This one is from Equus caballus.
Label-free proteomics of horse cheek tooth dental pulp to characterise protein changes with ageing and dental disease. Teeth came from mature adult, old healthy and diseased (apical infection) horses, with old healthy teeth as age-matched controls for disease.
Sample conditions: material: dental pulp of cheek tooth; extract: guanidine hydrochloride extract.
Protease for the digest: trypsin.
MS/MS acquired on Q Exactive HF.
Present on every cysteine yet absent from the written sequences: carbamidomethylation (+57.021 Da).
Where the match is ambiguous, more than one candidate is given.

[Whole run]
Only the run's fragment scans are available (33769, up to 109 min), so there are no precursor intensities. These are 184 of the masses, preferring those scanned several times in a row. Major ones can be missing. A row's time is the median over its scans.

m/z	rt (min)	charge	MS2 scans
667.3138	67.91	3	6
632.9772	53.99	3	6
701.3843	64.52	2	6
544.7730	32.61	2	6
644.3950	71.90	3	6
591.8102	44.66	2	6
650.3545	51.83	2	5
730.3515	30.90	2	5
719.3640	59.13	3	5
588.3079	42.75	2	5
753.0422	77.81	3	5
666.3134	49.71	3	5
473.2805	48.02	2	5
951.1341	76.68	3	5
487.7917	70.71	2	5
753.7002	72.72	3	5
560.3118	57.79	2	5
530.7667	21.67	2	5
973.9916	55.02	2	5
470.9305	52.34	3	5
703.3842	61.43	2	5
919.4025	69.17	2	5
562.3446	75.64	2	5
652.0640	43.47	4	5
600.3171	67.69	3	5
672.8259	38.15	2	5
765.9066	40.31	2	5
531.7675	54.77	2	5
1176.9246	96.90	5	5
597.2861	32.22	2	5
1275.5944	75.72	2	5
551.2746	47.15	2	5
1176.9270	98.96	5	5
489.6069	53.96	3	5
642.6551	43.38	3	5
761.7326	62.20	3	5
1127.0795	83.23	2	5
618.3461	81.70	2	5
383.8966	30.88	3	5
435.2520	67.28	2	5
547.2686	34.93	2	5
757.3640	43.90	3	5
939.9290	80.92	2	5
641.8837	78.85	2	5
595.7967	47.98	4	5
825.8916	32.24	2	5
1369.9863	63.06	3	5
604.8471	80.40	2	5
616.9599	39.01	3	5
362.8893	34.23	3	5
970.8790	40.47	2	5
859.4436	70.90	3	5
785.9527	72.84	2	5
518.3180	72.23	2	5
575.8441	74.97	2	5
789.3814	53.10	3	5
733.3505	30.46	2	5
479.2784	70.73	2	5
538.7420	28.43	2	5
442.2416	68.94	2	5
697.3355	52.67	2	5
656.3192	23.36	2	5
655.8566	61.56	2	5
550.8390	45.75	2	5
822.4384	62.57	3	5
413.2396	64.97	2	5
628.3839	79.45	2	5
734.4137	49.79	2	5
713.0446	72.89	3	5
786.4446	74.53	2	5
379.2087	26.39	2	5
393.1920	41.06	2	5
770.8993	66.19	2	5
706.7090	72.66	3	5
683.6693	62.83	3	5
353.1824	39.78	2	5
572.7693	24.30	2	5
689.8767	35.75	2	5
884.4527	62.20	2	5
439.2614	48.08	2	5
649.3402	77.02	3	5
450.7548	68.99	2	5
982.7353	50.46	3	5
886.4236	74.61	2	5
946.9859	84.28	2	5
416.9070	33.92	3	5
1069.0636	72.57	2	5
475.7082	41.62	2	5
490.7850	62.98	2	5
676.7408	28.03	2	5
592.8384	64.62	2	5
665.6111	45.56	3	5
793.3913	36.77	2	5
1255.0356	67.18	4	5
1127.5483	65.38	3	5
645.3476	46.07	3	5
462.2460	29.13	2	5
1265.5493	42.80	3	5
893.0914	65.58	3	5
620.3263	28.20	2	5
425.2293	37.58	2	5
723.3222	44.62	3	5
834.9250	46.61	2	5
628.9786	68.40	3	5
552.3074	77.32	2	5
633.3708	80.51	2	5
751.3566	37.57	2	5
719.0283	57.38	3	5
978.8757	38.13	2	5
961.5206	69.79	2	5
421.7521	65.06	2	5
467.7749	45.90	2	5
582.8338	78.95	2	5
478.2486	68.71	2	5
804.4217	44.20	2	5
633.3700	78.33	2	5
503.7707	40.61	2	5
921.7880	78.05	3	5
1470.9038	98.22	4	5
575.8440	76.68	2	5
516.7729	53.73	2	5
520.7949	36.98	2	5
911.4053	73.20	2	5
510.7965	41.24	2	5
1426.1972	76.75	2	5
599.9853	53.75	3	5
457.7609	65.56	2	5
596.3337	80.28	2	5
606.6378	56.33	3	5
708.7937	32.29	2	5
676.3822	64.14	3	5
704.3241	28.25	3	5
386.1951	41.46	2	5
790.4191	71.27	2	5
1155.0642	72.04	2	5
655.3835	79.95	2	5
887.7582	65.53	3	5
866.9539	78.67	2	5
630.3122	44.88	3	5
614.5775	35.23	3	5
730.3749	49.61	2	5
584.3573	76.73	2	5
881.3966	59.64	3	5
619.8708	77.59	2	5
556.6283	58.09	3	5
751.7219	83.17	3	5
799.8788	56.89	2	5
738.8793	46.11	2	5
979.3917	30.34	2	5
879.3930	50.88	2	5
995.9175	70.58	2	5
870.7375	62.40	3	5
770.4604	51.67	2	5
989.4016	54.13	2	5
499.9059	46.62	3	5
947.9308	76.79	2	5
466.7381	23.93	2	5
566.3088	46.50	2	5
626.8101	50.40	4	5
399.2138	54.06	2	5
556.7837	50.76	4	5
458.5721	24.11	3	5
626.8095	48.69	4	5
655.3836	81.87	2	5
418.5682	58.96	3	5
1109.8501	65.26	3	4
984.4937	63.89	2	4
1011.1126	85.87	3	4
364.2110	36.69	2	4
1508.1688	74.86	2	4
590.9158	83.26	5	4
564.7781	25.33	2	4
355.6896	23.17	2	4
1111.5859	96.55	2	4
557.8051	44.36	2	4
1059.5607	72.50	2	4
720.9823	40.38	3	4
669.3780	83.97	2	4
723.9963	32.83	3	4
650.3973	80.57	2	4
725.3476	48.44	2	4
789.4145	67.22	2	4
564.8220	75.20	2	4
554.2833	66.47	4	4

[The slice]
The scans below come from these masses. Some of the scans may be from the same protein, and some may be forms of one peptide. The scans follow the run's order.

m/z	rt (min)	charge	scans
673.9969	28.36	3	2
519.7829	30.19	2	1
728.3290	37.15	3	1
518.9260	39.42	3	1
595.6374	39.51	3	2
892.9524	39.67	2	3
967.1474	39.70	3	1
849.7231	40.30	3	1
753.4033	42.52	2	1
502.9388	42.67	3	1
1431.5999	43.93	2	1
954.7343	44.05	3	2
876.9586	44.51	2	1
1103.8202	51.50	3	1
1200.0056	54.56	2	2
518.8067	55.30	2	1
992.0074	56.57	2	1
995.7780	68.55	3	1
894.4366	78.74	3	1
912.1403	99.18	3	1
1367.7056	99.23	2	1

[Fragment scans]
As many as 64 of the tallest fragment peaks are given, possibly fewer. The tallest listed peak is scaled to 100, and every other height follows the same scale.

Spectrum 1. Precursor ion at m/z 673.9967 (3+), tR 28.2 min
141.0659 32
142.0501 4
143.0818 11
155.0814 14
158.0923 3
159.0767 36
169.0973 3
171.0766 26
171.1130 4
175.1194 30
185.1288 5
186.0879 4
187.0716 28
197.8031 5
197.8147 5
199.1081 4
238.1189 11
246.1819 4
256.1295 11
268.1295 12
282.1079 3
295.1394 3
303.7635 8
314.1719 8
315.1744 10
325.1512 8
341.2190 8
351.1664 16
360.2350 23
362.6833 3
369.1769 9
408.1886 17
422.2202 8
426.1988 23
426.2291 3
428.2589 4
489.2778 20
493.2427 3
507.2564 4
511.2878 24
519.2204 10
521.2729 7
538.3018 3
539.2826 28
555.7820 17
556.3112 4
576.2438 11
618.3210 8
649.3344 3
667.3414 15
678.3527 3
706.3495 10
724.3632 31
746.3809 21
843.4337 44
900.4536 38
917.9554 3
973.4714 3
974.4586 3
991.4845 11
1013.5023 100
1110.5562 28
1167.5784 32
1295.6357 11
Top candidate: GEP[Oxidation]GPTGIQGPP[Oxidation]GPAGEEGKR [0.70]
From: Collagen type I alpha 1 chain (COL1A1, A0A9L0RB71), if the peptide is right
What each peak is: y10+ = 1013.5023; y8+ = 843.4337; y9+ = 900.4536; a2+ = 159.0767; y12+ = 1167.5784; y15-H2O++ = 724.3632; y1+ = 175.1194; y11+ = 1110.5562; b2+ = 187.0716; int P[Oxidation]GPTGI = 539.2826; int P[Oxidation]G = 171.0766; y3+ = 360.2350; int P[Oxidation]GPTG = 426.1988; y7+ = 746.3809; y4+ = 489.2778; y11++ = 555.7820; int GP = 155.0814; int P[Oxidation]GP = 268.1295; y13+ = 1295.6357; int P[Oxidation]G-CO = 143.0818; int GPT-H2O = 238.1189; int GPT = 256.1295; int P[Oxidation]GPT = 369.1769; int GPP[Oxidation]G = 325.1512; y5+ = 618.3210; y8++ = 422.2202; y10++ = 507.2564; int GI = 171.1130; int QG = 186.0879; int PT = 199.1081; int PA = 169.0973; int PP[Oxidation]GPAG = 493.2427; y1-NH3+ = 158.0923; b3-H2O+ = 282.1079; y20-NH3++ = 973.4714

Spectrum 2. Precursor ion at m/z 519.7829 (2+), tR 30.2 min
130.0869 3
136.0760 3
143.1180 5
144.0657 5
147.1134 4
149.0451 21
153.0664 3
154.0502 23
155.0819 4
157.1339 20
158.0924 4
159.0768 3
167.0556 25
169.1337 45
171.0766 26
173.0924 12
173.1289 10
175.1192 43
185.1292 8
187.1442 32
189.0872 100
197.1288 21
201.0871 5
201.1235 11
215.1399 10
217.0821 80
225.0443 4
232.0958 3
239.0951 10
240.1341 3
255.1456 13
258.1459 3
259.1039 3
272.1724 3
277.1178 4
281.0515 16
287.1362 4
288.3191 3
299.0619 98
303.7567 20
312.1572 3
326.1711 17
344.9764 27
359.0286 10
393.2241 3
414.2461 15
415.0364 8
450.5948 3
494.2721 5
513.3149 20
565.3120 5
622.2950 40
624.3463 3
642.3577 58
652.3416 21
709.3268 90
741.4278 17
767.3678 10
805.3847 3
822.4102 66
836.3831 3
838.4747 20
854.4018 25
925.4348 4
Top candidate: AEPVEVAAPR [0.99]
From: Poly [ADP-ribose] polymerase (PARP1, A0A3Q2HCI1)
What each peak is: y6+ = 642.3577; y1+ = 175.1192; y5+ = 513.3149; y8+ = 838.4747; y7+ = 741.4278; y4+ = 414.2461; y2-NH3+ = 255.1456; a2+ = 173.0924; b2+ = 201.0871; y1-NH3+ = 158.0924; y2+ = 272.1724; y6-H2O+ = 624.3463

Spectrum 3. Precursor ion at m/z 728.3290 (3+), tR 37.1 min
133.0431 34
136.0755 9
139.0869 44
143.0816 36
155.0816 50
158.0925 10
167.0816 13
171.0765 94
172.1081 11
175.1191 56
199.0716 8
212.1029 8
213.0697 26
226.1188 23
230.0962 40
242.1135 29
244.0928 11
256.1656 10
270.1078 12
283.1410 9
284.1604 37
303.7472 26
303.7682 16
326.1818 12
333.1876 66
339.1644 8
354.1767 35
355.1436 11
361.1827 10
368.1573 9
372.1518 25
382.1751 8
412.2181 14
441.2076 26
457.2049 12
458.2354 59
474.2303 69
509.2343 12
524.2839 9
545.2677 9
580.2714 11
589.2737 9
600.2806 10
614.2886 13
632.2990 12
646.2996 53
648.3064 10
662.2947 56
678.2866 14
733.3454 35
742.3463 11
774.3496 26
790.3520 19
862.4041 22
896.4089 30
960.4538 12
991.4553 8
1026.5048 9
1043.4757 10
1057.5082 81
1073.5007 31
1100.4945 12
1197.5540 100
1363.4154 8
Top candidate: GDAGAP[Oxidation]GAP[Oxidation]GSQGAPGLQGMP[Oxidation]GER [0.20]; or GDAGAP[Oxidation]GAP[Oxidation]GSQGAP[Oxidation]GLQGMPGER [0.05]
From: Collagen type I alpha 1 chain (COL1A1, A0A9L0RB71), if the peptide is right
What each peak is (first sequence): y10+ = 1057.5082; y4+ = 474.2303; y6+ = 662.2947; y1+ = 175.1191; int QGAP = 354.1767; int GAP[Oxidation] = 242.1135; b5+ = 372.1518; int GAP = 226.1188; y7+ = 790.3520; y4-NH3+ = 457.2049; y9+ = 960.4538; b3+ = 244.0928; y1-NH3+ = 158.0925; y13-H2O++ = 648.3064; y3+ = 361.1827; int GAPG = 283.1410

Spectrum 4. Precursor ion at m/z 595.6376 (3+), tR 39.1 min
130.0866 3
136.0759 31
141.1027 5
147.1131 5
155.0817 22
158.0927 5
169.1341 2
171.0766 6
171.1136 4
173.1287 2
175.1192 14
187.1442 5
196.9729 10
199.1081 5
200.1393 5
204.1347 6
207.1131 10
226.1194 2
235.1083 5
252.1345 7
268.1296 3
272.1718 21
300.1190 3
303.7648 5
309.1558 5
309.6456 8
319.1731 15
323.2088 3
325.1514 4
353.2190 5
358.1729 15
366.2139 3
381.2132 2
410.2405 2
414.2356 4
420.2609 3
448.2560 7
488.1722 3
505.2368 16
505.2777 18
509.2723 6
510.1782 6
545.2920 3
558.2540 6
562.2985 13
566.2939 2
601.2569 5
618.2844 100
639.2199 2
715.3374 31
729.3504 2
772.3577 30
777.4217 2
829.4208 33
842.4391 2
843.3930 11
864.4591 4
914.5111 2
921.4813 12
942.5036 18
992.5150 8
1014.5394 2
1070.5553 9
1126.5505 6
Top candidate: GPPGPVGPP[Oxidation]GLAGPP[Oxidation]GESGR [0.70]
From: Collagen type I alpha 1 chain (COL1A1, A0A9L0RB71), if the peptide is right
What each peak is: y6+ = 618.2844; b10+ = 829.4208; y7+ = 715.3374; y8+ = 772.3577; b2+ = 155.0817; b6+ = 505.2777; b11+ = 942.5036; y5+ = 505.2368; y7++ = 358.1729; y3+ = 319.1731; y1+ = 175.1192; b7+ = 562.2985; y9+ = 843.3930; b13+ = 1070.5553; y6++ = 309.6456; b3+ = 252.1345; int PPGPV = 448.2560; int PP[Oxidation]GLAG = 509.2723; y12+ = 1126.5505; int P[Oxidation]G = 171.0766; y1-NH3+ = 158.0927; b4+ = 309.1558; y6-NH3+ = 601.2569; int GPP[Oxidation]G = 325.1514; int GL = 171.1136; int GPP[Oxidation] = 268.1296; int P[Oxidation]GE = 300.1190; a11+ = 914.5111; int PP[Oxidation]GL = 381.2132; int AGP = 226.1194

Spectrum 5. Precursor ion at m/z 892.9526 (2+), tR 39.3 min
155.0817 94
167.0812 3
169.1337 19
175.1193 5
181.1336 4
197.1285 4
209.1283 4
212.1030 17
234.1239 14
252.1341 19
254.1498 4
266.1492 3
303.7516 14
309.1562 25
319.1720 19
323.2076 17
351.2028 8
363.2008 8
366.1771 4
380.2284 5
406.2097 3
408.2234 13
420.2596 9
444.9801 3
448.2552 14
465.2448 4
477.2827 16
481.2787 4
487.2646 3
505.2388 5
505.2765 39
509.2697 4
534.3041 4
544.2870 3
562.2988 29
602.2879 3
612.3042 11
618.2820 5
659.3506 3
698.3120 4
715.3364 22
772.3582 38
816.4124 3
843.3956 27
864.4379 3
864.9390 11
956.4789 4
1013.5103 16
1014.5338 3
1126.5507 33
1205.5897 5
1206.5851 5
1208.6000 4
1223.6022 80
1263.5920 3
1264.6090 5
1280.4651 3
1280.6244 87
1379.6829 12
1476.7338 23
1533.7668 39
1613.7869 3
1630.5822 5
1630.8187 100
Top candidate: GPPGPVGPP[Oxidation]GLAGPP[Oxidation]GESGR [0.70]
From: Collagen type I alpha 1 chain (COL1A1, A0A9L0RB71), if the peptide is right
What each peak is: y18+ = 1630.8187; b2+ = 155.0817; y14+ = 1280.6244; y13+ = 1223.6022; b6+ = 505.2765; y17+ = 1533.7668; y8+ = 772.3582; y12+ = 1126.5507; b7+ = 562.2988; y9+ = 843.3956; b4+ = 309.1562; y16+ = 1476.7338; y7+ = 715.3364; y3+ = 319.1720; b3+ = 252.1341; int PV-CO = 169.1337; a6+ = 477.2827; y11+ = 1013.5103; int PPGPV = 448.2552; b3-H2O+ = 234.1239; int PGPVG = 408.2234; y15+ = 1379.6829; y13++ = 612.3042; int PGPV = 351.2028; y13-NH3+ = 1206.5851; y5+ = 505.2388; y1+ = 175.1193; y13-H2O+ = 1205.5897; y6+ = 618.2820; int PP[Oxidation]GLAG = 509.2697; a7+ = 534.3041; y7-NH3+ = 698.3120; int GPV = 254.1498; y10+ = 956.4789; int PV = 197.1285; b7-H2O+ = 544.2870; y18-NH3+ = 1613.7869; y19++ = 864.4379; b5+ = 406.2097; b8+ = 659.3506; y14-NH3+ = 1263.5920; b6-H2O+ = 487.2646

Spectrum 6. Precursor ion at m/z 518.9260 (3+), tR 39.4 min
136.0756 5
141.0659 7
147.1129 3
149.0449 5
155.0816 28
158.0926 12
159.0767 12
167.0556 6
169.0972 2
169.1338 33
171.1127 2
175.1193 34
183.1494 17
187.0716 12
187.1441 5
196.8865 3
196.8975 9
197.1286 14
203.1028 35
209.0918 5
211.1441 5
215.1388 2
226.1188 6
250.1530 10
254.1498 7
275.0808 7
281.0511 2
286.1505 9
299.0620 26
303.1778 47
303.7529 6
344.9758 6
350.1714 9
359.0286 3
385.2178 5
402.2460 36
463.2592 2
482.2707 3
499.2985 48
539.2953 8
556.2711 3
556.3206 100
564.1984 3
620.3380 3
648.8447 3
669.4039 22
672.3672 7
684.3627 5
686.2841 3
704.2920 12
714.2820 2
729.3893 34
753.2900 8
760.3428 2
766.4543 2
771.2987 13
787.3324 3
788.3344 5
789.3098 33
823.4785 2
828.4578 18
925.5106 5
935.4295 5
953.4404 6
Top candidate: GEAGPAGPAGPIGPVGAR, carrying an aluminium ion in place of three protons (+23.958 Da) at an undetermined site [0.90]
From: Collagen type I alpha 1 chain (COL1A1, A0A9L0RB71)
What each peak is: y6+ = 556.3206; y5+ = 499.2985; y3+ = 303.1778; y4+ = 402.2460; y1+ = 175.1193; int PV-CO = 169.1338; b10+ = 789.3098; int GP = 155.0816; y7+ = 669.4039; int PI-CO = 183.1494; int PV = 197.1286; b10-H2O+ = 771.2987; y1-NH3+ = 158.0926; y5++ = 250.1530; y3-NH3+ = 286.1505; y6-NH3+ = 539.2953; int GPV = 254.1498; int AGP = 226.1188; int PI = 211.1441; y4-NH3+ = 385.2178; b7+ = 564.1984; y5-NH3+ = 482.2707; int PA = 169.0972; y8+ = 766.4543; int IG = 171.1127; y9+ = 823.4785; b9-H2O+ = 714.2820

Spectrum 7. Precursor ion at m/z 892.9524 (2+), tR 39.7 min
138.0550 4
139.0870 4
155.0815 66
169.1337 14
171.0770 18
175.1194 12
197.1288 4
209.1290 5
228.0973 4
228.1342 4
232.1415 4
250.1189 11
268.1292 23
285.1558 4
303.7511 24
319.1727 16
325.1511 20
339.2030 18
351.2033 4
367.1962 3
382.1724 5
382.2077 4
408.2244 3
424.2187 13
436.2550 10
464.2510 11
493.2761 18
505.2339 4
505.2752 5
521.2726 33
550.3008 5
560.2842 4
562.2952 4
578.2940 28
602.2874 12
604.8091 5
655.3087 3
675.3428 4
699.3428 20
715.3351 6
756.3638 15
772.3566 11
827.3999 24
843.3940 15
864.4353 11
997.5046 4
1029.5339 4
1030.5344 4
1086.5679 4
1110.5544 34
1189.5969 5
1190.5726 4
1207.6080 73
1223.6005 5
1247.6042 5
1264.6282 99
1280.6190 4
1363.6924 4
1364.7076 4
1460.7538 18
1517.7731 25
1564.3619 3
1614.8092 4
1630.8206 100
Top candidate: GPP[Oxidation]GPVGPP[Oxidation]GLAGPPGESGR [0.75]
From: Collagen type I alpha 1 chain (COL1A1, A0A9L0RB71), if the peptide is right
What each peak is: y18+ = 1630.8206; y14+ = 1264.6282; y13+ = 1207.6080; b2+ = 155.0815; y12+ = 1110.5544; b6+ = 521.2726; b7+ = 578.2940; y17+ = 1517.7731; y9+ = 827.3999; b3+ = 268.1292; b4+ = 325.1511; y7+ = 699.3428; int LAGP = 339.2030; y16+ = 1460.7538; int P[Oxidation]G = 171.0770; a6+ = 493.2761; y3+ = 319.1727; y8+ = 756.3638; int PV-CO = 169.1337; int P[Oxidation]GPVG = 424.2187; y6+ = 602.2874; y1+ = 175.1194; int PP[Oxidation]GPV = 464.2510; b3-H2O+ = 250.1189; y19++ = 864.4353; a7+ = 550.3008; y14-NH3+ = 1247.6042; y13-H2O+ = 1189.5969; y2+ = 232.1415; y11+ = 997.5046; y15+ iso1 = 1364.7076; b12+ iso1 = 1030.5344; y13-NH3+ = 1190.5726; y15+ = 1363.6924; int PV = 197.1288; b8+ = 675.3428; b13+ = 1086.5679; b7-H2O+ = 560.2842; b12+ = 1029.5339; int PVGP = 351.2033; y5+ = 505.2339; int P[Oxidation]GPV = 367.1962

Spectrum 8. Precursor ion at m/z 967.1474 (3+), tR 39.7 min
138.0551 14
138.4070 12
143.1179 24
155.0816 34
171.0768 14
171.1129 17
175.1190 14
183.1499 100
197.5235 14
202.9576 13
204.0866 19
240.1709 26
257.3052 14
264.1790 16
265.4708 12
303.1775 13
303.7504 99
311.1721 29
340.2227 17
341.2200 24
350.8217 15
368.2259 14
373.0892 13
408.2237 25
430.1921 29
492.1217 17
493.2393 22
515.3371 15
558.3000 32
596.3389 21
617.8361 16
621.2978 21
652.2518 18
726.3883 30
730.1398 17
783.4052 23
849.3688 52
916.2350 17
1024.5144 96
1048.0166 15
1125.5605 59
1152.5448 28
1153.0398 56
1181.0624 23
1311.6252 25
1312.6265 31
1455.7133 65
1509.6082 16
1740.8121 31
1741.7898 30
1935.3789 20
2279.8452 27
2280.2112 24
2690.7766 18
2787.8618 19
Top candidate: GLTGPIGP[Oxidation]P[Oxidation]GPAGAP[Oxidation]GDKGETGPSGPAGPTGAR [0.20]; or GLTGPIGPP[Oxidation]GP[Oxidation]AGAP[Oxidation]GDKGETGPSGPAGPTGAR [0.20]
From: Collagen type I alpha 1 chain (COL1A1, A0A9L0RB71), if the peptide is right
What each peak is (first sequence): y12+ = 1024.5144; y13+ = 1125.5605; y26++ iso1 = 1153.0398; y6+ = 558.3000; y15+ iso1 = 1312.6265; y8+ = 726.3883; int DKGE = 430.1921; b4-H2O+ = 311.1721; y26++ = 1152.5448; b5-H2O+ = 408.2237; y15+ = 1311.6252; a2+ = 143.1179; y27++ = 1181.0624; y9+ = 783.4052; b7+ = 596.3389; b2+ = 171.1129; y1+ = 175.1190; y3+ = 303.1775

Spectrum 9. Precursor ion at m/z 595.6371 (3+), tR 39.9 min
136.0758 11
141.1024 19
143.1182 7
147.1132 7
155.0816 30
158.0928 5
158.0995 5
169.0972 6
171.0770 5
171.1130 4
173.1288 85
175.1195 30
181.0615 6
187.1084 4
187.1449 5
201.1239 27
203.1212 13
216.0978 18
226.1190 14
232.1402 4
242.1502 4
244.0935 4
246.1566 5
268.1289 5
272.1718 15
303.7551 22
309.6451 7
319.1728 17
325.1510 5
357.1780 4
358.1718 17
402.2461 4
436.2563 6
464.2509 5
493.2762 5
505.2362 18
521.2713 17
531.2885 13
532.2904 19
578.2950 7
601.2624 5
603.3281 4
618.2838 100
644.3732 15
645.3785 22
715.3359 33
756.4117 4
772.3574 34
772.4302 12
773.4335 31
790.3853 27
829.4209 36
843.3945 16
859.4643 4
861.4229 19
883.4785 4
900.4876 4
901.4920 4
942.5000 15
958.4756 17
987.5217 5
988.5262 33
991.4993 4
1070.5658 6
Top candidate: GPP[Oxidation]GPVGPPGLAGPP[Oxidation]GESGR [0.70]
From: Collagen type I alpha 1 chain (COL1A1, A0A9L0RB71), if the peptide is right
What each peak is: y6+ = 618.2838; b10+ = 829.4209; y8+ = 772.3574; y7+ = 715.3359; y1+ = 175.1195; b2+ = 155.0816; y5+ = 505.2362; y4-NH3++ = 216.0978; y7++ = 358.1718; b6+ = 521.2713; y3+ = 319.1728; y9+ = 843.3945; b11+ = 942.5000; int AGP = 226.1190; b7+ = 578.2950; int GL-CO = 143.1182; y6++ = 309.6451; b13+ = 1070.5658; int PPGLA = 436.2563; int P[Oxidation]G = 171.0770; int PP[Oxidation]GPV = 464.2509; a6+ = 493.2762; y1-NH3+ = 158.0928; b4+ = 325.1510; b3+ = 268.1289; y6-NH3+ = 601.2624; int GL = 171.1130; y2+ = 232.1402; int GLA = 242.1502

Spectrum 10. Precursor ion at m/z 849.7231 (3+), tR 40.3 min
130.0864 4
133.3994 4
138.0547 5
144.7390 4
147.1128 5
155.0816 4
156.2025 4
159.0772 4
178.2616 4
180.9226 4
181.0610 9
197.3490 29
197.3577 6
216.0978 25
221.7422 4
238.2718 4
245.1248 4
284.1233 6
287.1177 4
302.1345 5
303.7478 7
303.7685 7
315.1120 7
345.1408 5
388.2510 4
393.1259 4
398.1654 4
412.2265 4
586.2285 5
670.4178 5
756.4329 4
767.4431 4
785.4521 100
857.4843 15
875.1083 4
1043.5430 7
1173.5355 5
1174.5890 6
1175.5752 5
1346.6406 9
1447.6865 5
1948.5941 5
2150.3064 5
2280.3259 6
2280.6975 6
Top candidate: SQEATEAAPGCVGDMADTPRDAGLK [0.90]
From: Septin 9 (SEPTIN9, A0A3Q2I0C5)
What each peak is: b2+ = 216.0978; y8+ = 857.4843; y13+ = 1346.6406; y10+ = 1043.5430; int PGC = 315.1120; y11+ = 1174.5890; int EAT-H2O = 284.1233; int PGCVGD = 586.2285; y1+ = 147.1128; b3+ = 345.1408; int EAT = 302.1345; y7+ = 756.4329; y1-NH3+ = 130.0864; b4-H2O+ = 398.1654; y4+ = 388.2510

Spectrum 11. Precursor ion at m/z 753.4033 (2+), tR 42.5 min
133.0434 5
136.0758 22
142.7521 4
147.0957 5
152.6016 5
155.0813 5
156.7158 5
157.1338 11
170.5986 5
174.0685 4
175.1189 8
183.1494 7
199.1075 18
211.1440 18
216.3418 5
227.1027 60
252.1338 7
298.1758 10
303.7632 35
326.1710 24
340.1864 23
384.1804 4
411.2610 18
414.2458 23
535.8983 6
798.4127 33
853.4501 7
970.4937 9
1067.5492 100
Top candidate: IPEVPTAPTADAAPR [0.99]
From: Septin 9 (SEPTIN9, A0A3Q2I0C5)
What each peak is: y11+ = 1067.5492; int PE = 227.1027; y8+ = 798.4127; int PEV = 326.1710; y4+ = 414.2458; b3+ = 340.1864; int PT = 199.1075; b2+ = 211.1440; int VPT = 298.1758; y10+ = 970.4937; y1+ = 175.1189; a2+ = 183.1494

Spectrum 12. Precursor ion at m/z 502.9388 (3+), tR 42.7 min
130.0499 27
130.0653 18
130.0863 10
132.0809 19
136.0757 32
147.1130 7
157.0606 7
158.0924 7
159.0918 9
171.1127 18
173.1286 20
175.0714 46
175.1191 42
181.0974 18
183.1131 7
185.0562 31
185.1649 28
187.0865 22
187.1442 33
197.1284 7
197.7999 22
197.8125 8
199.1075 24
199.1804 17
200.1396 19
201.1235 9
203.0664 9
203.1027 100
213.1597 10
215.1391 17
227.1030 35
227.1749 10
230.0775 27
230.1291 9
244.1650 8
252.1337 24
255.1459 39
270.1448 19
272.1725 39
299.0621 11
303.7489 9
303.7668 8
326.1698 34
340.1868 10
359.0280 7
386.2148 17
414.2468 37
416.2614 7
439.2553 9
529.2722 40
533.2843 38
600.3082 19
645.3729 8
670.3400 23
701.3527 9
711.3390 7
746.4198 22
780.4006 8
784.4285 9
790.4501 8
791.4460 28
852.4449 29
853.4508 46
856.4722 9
Top candidate: IPEVPTAPTADAAPR at M+1 [0.99]
From: Septin 9 (SEPTIN9, A0A3Q2I0C5)
What each peak is: y1+ = 175.1191; y5+ = 529.2722; y2-NH3+ = 255.1459; y2+ = 272.1725; y4+ = 414.2468; y6+ = 600.3082; b3+ = 340.1868; y7+ = 701.3527; b4+ = 439.2553; y8-H2O+ = 780.4006; y1-NH3+ = 158.0924

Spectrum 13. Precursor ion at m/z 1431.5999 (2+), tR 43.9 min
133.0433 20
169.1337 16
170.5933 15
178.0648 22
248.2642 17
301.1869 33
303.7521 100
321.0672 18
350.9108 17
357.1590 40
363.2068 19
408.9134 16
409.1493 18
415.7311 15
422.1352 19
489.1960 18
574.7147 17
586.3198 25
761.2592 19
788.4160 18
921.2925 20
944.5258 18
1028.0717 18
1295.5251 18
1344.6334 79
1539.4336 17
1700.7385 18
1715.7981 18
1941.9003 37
Top candidate: DECCPVCPEGQVSPTDDQTTGVEGPK [0.90]
From: Collagen type I alpha 1 chain (COL1A1, A0A9L0RB71)
What each peak is: y13+ = 1344.6334; int CPV = 357.1590; y19+ = 1941.9003; y3+ = 301.1869; y6+ = 586.3198; imm(C(cam)) = 133.0433; b7+ = 921.2925; b6+ = 761.2592; y17+ = 1715.7981; y8+ = 788.4160

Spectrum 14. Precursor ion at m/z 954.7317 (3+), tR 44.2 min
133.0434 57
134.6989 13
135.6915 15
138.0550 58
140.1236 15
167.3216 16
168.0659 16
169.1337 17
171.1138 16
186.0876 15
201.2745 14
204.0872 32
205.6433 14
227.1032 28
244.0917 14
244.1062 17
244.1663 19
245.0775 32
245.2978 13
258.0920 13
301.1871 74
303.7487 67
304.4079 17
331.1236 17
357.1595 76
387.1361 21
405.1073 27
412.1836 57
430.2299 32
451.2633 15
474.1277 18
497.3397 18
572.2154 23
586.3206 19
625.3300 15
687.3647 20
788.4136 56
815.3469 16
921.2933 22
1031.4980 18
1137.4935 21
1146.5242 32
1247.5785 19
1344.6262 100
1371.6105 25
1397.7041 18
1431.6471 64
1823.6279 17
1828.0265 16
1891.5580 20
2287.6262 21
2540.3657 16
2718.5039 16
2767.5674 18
Same neutral mass as scan 13, at another charge and at about the same time. The peaks in common include that scan's b7+, y3+, y6+, y8+ and y13+.
Top candidate: DECCPVCPEGQVSPTDDQTTGVEGPK [0.99]
From: Collagen type I alpha 1 chain (COL1A1, A0A9L0RB71)
What each peak is: y13+ = 1344.6262; int CPV = 357.1595; y3+ = 301.1871; y14+ = 1431.6471; imm(C(cam)) = 133.0434; int PEGQ = 412.1836; y8+ = 788.4136; y11+ = 1146.5242; b2+ = 245.0775; y4+ = 430.2299; b3+ = 405.1073; b7+ = 921.2933; int CPE = 387.1361; y7+ = 687.3647; y12+ = 1247.5785; y2+ = 244.1663; y6+ = 586.3206; y10+ = 1031.4980

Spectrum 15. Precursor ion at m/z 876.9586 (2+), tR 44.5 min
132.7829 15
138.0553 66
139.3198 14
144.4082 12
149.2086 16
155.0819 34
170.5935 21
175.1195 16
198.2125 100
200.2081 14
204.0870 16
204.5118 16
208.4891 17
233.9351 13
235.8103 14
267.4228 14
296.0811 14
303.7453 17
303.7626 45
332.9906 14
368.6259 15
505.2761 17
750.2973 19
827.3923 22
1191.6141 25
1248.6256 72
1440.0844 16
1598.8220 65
Top candidate: GPPGPVGPPGLAGPPGESGR [0.90]
From: Collagen type I alpha 1 chain (COL1A1, A0A9L0RB71)
What each peak is: y14+ = 1248.6256; y18+ = 1598.8220; b2+ = 155.0819; y13+ = 1191.6141; y9+ = 827.3923; b6+ = 505.2761; y1+ = 175.1195

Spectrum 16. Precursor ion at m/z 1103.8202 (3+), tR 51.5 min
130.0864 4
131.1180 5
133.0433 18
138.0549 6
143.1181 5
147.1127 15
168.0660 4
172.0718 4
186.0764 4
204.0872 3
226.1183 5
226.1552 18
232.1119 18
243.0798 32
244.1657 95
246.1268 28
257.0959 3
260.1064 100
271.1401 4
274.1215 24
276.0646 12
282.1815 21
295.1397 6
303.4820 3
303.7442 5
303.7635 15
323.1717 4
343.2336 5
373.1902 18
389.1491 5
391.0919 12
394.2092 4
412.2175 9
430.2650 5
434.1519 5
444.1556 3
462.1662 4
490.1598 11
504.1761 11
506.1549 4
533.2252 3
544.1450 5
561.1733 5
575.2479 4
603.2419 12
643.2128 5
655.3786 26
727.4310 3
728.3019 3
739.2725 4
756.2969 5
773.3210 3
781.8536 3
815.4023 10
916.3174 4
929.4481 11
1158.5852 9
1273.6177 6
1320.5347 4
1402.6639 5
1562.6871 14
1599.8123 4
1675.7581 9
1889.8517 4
Top candidate: VCICDNGNVLCDDVICEDTKNCPGASVPK [0.99]
From: Collagen type I alpha 1 chain (COL1A1, A0A9L0RB71)
What each peak is: b2+ = 260.1064; y2+ = 244.1657; int CI-CO = 246.1268; y7+ = 655.3786; int CI = 274.1215; imm(C(cam)) = 133.0433; b3+ = 373.1902; a2+ = 232.1119; y2-H2O+ = 226.1552; y1+ = 147.1127; y14+ = 1562.6871; int CDD = 391.0919; int CD = 276.0646; y9+ = 929.4481; int LCDD = 504.1761; int CDDV = 490.1598; y8+ = 815.4023; y15+ = 1675.7581; int PGASV = 412.2175; y11+ = 1158.5852; y12+ = 1273.6177; int PGA = 226.1183; int CIC = 434.1519; int ICD = 389.1491; y4+ = 430.2650; y3+ = 343.2336; y13+ = 1402.6639; b8-NH3+ = 916.3174; int NG = 172.0718; int CEDT = 506.1549; y1-NH3+ = 130.0864; y17+ = 1889.8517; int GNV = 271.1401; y14++ = 781.8536; b4+ = 533.2252

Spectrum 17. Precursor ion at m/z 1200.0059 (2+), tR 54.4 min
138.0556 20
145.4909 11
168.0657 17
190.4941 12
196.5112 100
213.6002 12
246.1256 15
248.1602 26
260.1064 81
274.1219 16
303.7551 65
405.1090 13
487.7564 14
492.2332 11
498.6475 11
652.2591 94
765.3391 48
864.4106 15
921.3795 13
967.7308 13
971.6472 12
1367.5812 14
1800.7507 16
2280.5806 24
Relative to scan 16, this peptide measures about 910.44 Da lighter. Shared peaks include scan 16's b2+. Shifted by that mass: that scan's y13+ to 492.2332 (y4+ here), y14+ to 652.2591 (y5+ here).
Top candidate: VCICDNGNVLCDDVICEDTK [0.90]
From: Collagen type I alpha 1 chain (COL1A1, A0A9L0RB71)
What each peak is: y5+ = 652.2591; b2+ = 260.1064; y6+ = 765.3391; y2+ = 248.1602; int CI = 274.1219; y7+ = 864.4106; int CI-CO = 246.1256; y11+ = 1367.5812; int CED = 405.1090; y4+ = 492.2332

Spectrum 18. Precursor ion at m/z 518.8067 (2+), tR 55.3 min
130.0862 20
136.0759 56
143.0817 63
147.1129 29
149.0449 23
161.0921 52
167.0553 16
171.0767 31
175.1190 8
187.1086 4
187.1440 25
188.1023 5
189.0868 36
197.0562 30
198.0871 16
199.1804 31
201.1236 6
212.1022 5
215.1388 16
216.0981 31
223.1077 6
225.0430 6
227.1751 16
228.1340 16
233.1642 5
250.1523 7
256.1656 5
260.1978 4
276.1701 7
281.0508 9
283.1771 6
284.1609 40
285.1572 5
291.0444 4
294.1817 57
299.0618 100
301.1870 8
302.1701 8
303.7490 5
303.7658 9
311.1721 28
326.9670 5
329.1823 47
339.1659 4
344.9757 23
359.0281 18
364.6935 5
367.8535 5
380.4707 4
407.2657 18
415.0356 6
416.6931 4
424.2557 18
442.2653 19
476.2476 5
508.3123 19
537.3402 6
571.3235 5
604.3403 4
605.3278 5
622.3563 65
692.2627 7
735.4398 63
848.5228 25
Top candidate: STLINTLFK [0.99]
From: Septin 9 (SEPTIN9, A0A3Q2I0C5)
What each peak is: y5+ = 622.3563; y6+ = 735.4398; y2+ = 294.1817; a2+ = 161.0921; int INT = 329.1823; b3-H2O+ = 284.1609; b2+ = 189.0868; b2-H2O+ = 171.0767; y1+ = 147.1129; int INT-H2O = 311.1721; y7+ = 848.5228; y1-NH3+ = 130.0862; y4+ = 508.3123; int TLIN = 442.2653; y3+ = 407.2657; b3+ = 302.1701; y2-H2O+ = 276.1701; int NTLF = 476.2476; y5-NH3+ = 605.3278; y5-H2O+ = 604.3403

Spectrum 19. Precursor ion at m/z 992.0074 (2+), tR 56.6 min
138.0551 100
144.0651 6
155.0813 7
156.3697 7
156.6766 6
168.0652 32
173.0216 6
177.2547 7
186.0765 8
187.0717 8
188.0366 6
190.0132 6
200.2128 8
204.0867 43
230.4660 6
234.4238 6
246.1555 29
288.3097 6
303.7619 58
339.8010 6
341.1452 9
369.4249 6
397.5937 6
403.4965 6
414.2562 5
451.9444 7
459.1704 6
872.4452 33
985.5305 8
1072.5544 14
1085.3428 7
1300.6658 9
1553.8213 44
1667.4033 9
Top candidate: GEATAPGVEVSLPSVEVDAR [0.90]
From: AHNAK nucleoprotein 2 (A0A5F5PN84)
What each peak is: y15+ = 1553.8213; y8+ = 872.4452; y2+ = 246.1555; y10+ = 1072.5544; y12+ = 1300.6658; b4-H2O+ = 341.1452; b2+ = 187.0717; y9+ = 985.5305

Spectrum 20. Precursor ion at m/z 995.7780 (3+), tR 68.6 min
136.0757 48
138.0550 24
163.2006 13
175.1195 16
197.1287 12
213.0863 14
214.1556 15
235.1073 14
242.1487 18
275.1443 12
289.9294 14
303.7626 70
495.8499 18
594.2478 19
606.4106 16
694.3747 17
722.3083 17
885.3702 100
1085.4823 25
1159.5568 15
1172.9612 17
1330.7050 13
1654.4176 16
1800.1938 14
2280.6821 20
Top candidate: QLIIEDPYYGNDSDFETVYQQCMR at M+1 [0.90]
From: Low molecular weight phosphotyrosine protein phosphatase (ACP1, F6RLF4)
What each peak is: y6+ = 885.3702; imm(Y) = 136.0757; y8+ = 1085.4823; y4+ = 594.2478; b2+ = 242.1487; b6-H2O+ = 694.3747; y5+ = 722.3083; y1+ = 175.1195; a2+ = 214.1556; int DP = 213.0863

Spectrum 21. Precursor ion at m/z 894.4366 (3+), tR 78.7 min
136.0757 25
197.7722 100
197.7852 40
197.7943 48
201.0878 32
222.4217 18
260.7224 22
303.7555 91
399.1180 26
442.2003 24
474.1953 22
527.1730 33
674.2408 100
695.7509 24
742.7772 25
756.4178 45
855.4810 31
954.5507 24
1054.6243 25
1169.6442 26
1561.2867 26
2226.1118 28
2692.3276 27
Top candidate: unknown

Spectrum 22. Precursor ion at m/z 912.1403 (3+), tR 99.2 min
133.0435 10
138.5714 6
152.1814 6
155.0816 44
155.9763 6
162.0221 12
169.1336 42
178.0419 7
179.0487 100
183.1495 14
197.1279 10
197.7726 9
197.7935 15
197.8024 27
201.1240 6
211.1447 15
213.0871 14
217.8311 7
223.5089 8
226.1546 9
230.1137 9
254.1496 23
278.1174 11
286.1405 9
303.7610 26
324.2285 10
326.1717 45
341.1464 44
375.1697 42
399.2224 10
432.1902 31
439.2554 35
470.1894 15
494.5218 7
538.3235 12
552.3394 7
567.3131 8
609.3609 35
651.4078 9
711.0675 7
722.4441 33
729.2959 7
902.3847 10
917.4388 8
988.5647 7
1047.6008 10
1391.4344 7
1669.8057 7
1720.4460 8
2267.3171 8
Top candidate: LPIIDVAPLDIGAPDQEFGIDIGPVC [0.90]
From: Collagen type I alpha 1 chain (COL1A1, A0A9L0RB71)
What each peak is: y1+ = 179.0487; int PLD = 326.1717; int PDQ = 341.1464; y3+ = 375.1697; int PIIDVA = 609.3609; int PIID = 439.2554; b7+ = 722.4441; y4+ = 432.1902; int GPV = 254.1496; b2+ = 211.1447; int PDQE = 470.1894; a2+ = 183.1495; int PIIDV = 538.3235; y2+ = 278.1174; b3+ = 324.2285; b10+ = 1047.6008; imm(C(cam)) = 133.0435; int IDVA = 399.2224; b6+ = 651.4078; int DVA = 286.1405; int PLDIGA = 567.3131; b5+ = 552.3394

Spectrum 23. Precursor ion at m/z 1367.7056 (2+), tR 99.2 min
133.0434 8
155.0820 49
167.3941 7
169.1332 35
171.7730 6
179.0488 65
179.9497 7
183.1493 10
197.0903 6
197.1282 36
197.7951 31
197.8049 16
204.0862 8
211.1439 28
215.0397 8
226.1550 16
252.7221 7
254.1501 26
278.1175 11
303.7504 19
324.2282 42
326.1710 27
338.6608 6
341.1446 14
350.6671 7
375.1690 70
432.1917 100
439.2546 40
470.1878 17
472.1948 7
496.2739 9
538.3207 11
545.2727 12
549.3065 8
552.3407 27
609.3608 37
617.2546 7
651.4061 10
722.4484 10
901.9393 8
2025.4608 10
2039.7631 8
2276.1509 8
The same neutral mass as scan 22, at another charge and at about the same time. Shared peaks include that scan's b3+, b5+, b6+, b7+, y1+, y2+, y3+ and y4+.
Top candidate: LPIIDVAPLDIGAPDQEFGIDIGPVC [0.90]
From: Collagen type I alpha 1 chain (COL1A1, A0A9L0RB71)
What each peak is: y4+ = 432.1917; y3+ = 375.1690; y1+ = 179.0488; int GP = 155.0820; b3+ = 324.2282; int PIID = 439.2546; int PIIDVA = 609.3608; int PV = 197.1282; int PV-CO = 169.1332; b2+ = 211.1439; b5+ = 552.3407; int PLD = 326.1710; int GPV = 254.1501; int PDQE = 470.1878; int PDQ = 341.1446; y5+ = 545.2727; y2+ = 278.1175; int PIIDV = 538.3207; b6+ = 651.4061; b7+ = 722.4484; a2+ = 183.1493; int PLDIG = 496.2739; imm(C(cam)) = 133.0434; int PDQEF = 617.2546

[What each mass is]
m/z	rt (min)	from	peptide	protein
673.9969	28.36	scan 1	GEP[Oxidation]GPTGIQGPP[Oxidation]GPAGEEGKR (uncertain)	COL1A1, if the peptide is right
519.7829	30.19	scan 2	AEPVEVAAPR	PARP1
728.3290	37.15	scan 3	GDAGAP[Oxidation]GAP[Oxidation]GSQGAPGLQGMP[Oxidation]GER (only a guess)	COL1A1, if the peptide is right
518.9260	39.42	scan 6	GEAGPAGPAGPIGPVGAR + an aluminium ion in place of three protons (+23.958 Da) (site open)	COL1A1
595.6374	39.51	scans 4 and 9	GPPGPVGPP[Oxidation]GLAGPP[Oxidation]GESGR (uncertain)	COL1A1, if the peptide is right
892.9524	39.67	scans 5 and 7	GPP[Oxidation]GPVGPP[Oxidation]GLAGPPGESGR (uncertain)	COL1A1, if the peptide is right
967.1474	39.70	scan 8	GLTGPIGP[Oxidation]P[Oxidation]GPAGAP[Oxidation]GDKGETGPSGPAGPTGAR (only a guess)	COL1A1, if the peptide is right
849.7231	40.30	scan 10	SQEATEAAPGCVGDMADTPRDAGLK	SEPTIN9
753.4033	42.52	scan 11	IPEVPTAPTADAAPR	SEPTIN9
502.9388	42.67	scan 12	IPEVPTAPTADAAPR at M+1	SEPTIN9
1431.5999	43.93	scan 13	DECCPVCPEGQVSPTDDQTTGVEGPK	COL1A1
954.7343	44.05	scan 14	DECCPVCPEGQVSPTDDQTTGVEGPK	COL1A1
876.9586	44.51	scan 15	GPPGPVGPPGLAGPPGESGR	COL1A1
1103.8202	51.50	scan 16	VCICDNGNVLCDDVICEDTKNCPGASVPK	COL1A1
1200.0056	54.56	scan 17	VCICDNGNVLCDDVICEDTK	COL1A1
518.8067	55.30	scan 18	STLINTLFK	SEPTIN9
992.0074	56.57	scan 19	GEATAPGVEVSLPSVEVDAR	AHNAK nucleoprotein 2 (A0A5F5PN84)
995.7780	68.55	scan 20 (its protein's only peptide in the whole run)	QLIIEDPYYGNDSDFETVYQQCMR at M+1	ACP1 (rests on one peptide)
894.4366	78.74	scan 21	unknown	-
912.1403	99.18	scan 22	LPIIDVAPLDIGAPDQEFGIDIGPVC	COL1A1
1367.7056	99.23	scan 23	LPIIDVAPLDIGAPDQEFGIDIGPVC	COL1A1

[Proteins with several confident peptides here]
- Scans 6, 13, 14, 15, 16, 17, 22 and 23: 6 peptides of Collagen type I alpha 1 chain (COL1A1, A0A9L0RB71). These scans cover residues 52-106, 986-1005, 1058-1075 and 1428-1453 of its 1455 residues. Scans 1, 3, 4, 5, 7, 8 and 9 may belong here too.
- Scans 10, 11, 12 and 18: 3 peptides of Septin 9 (SEPTIN9, A0A3Q2I0C5). These scans cover residues 220-234, 286-310 and 360-368 of its 634 residues.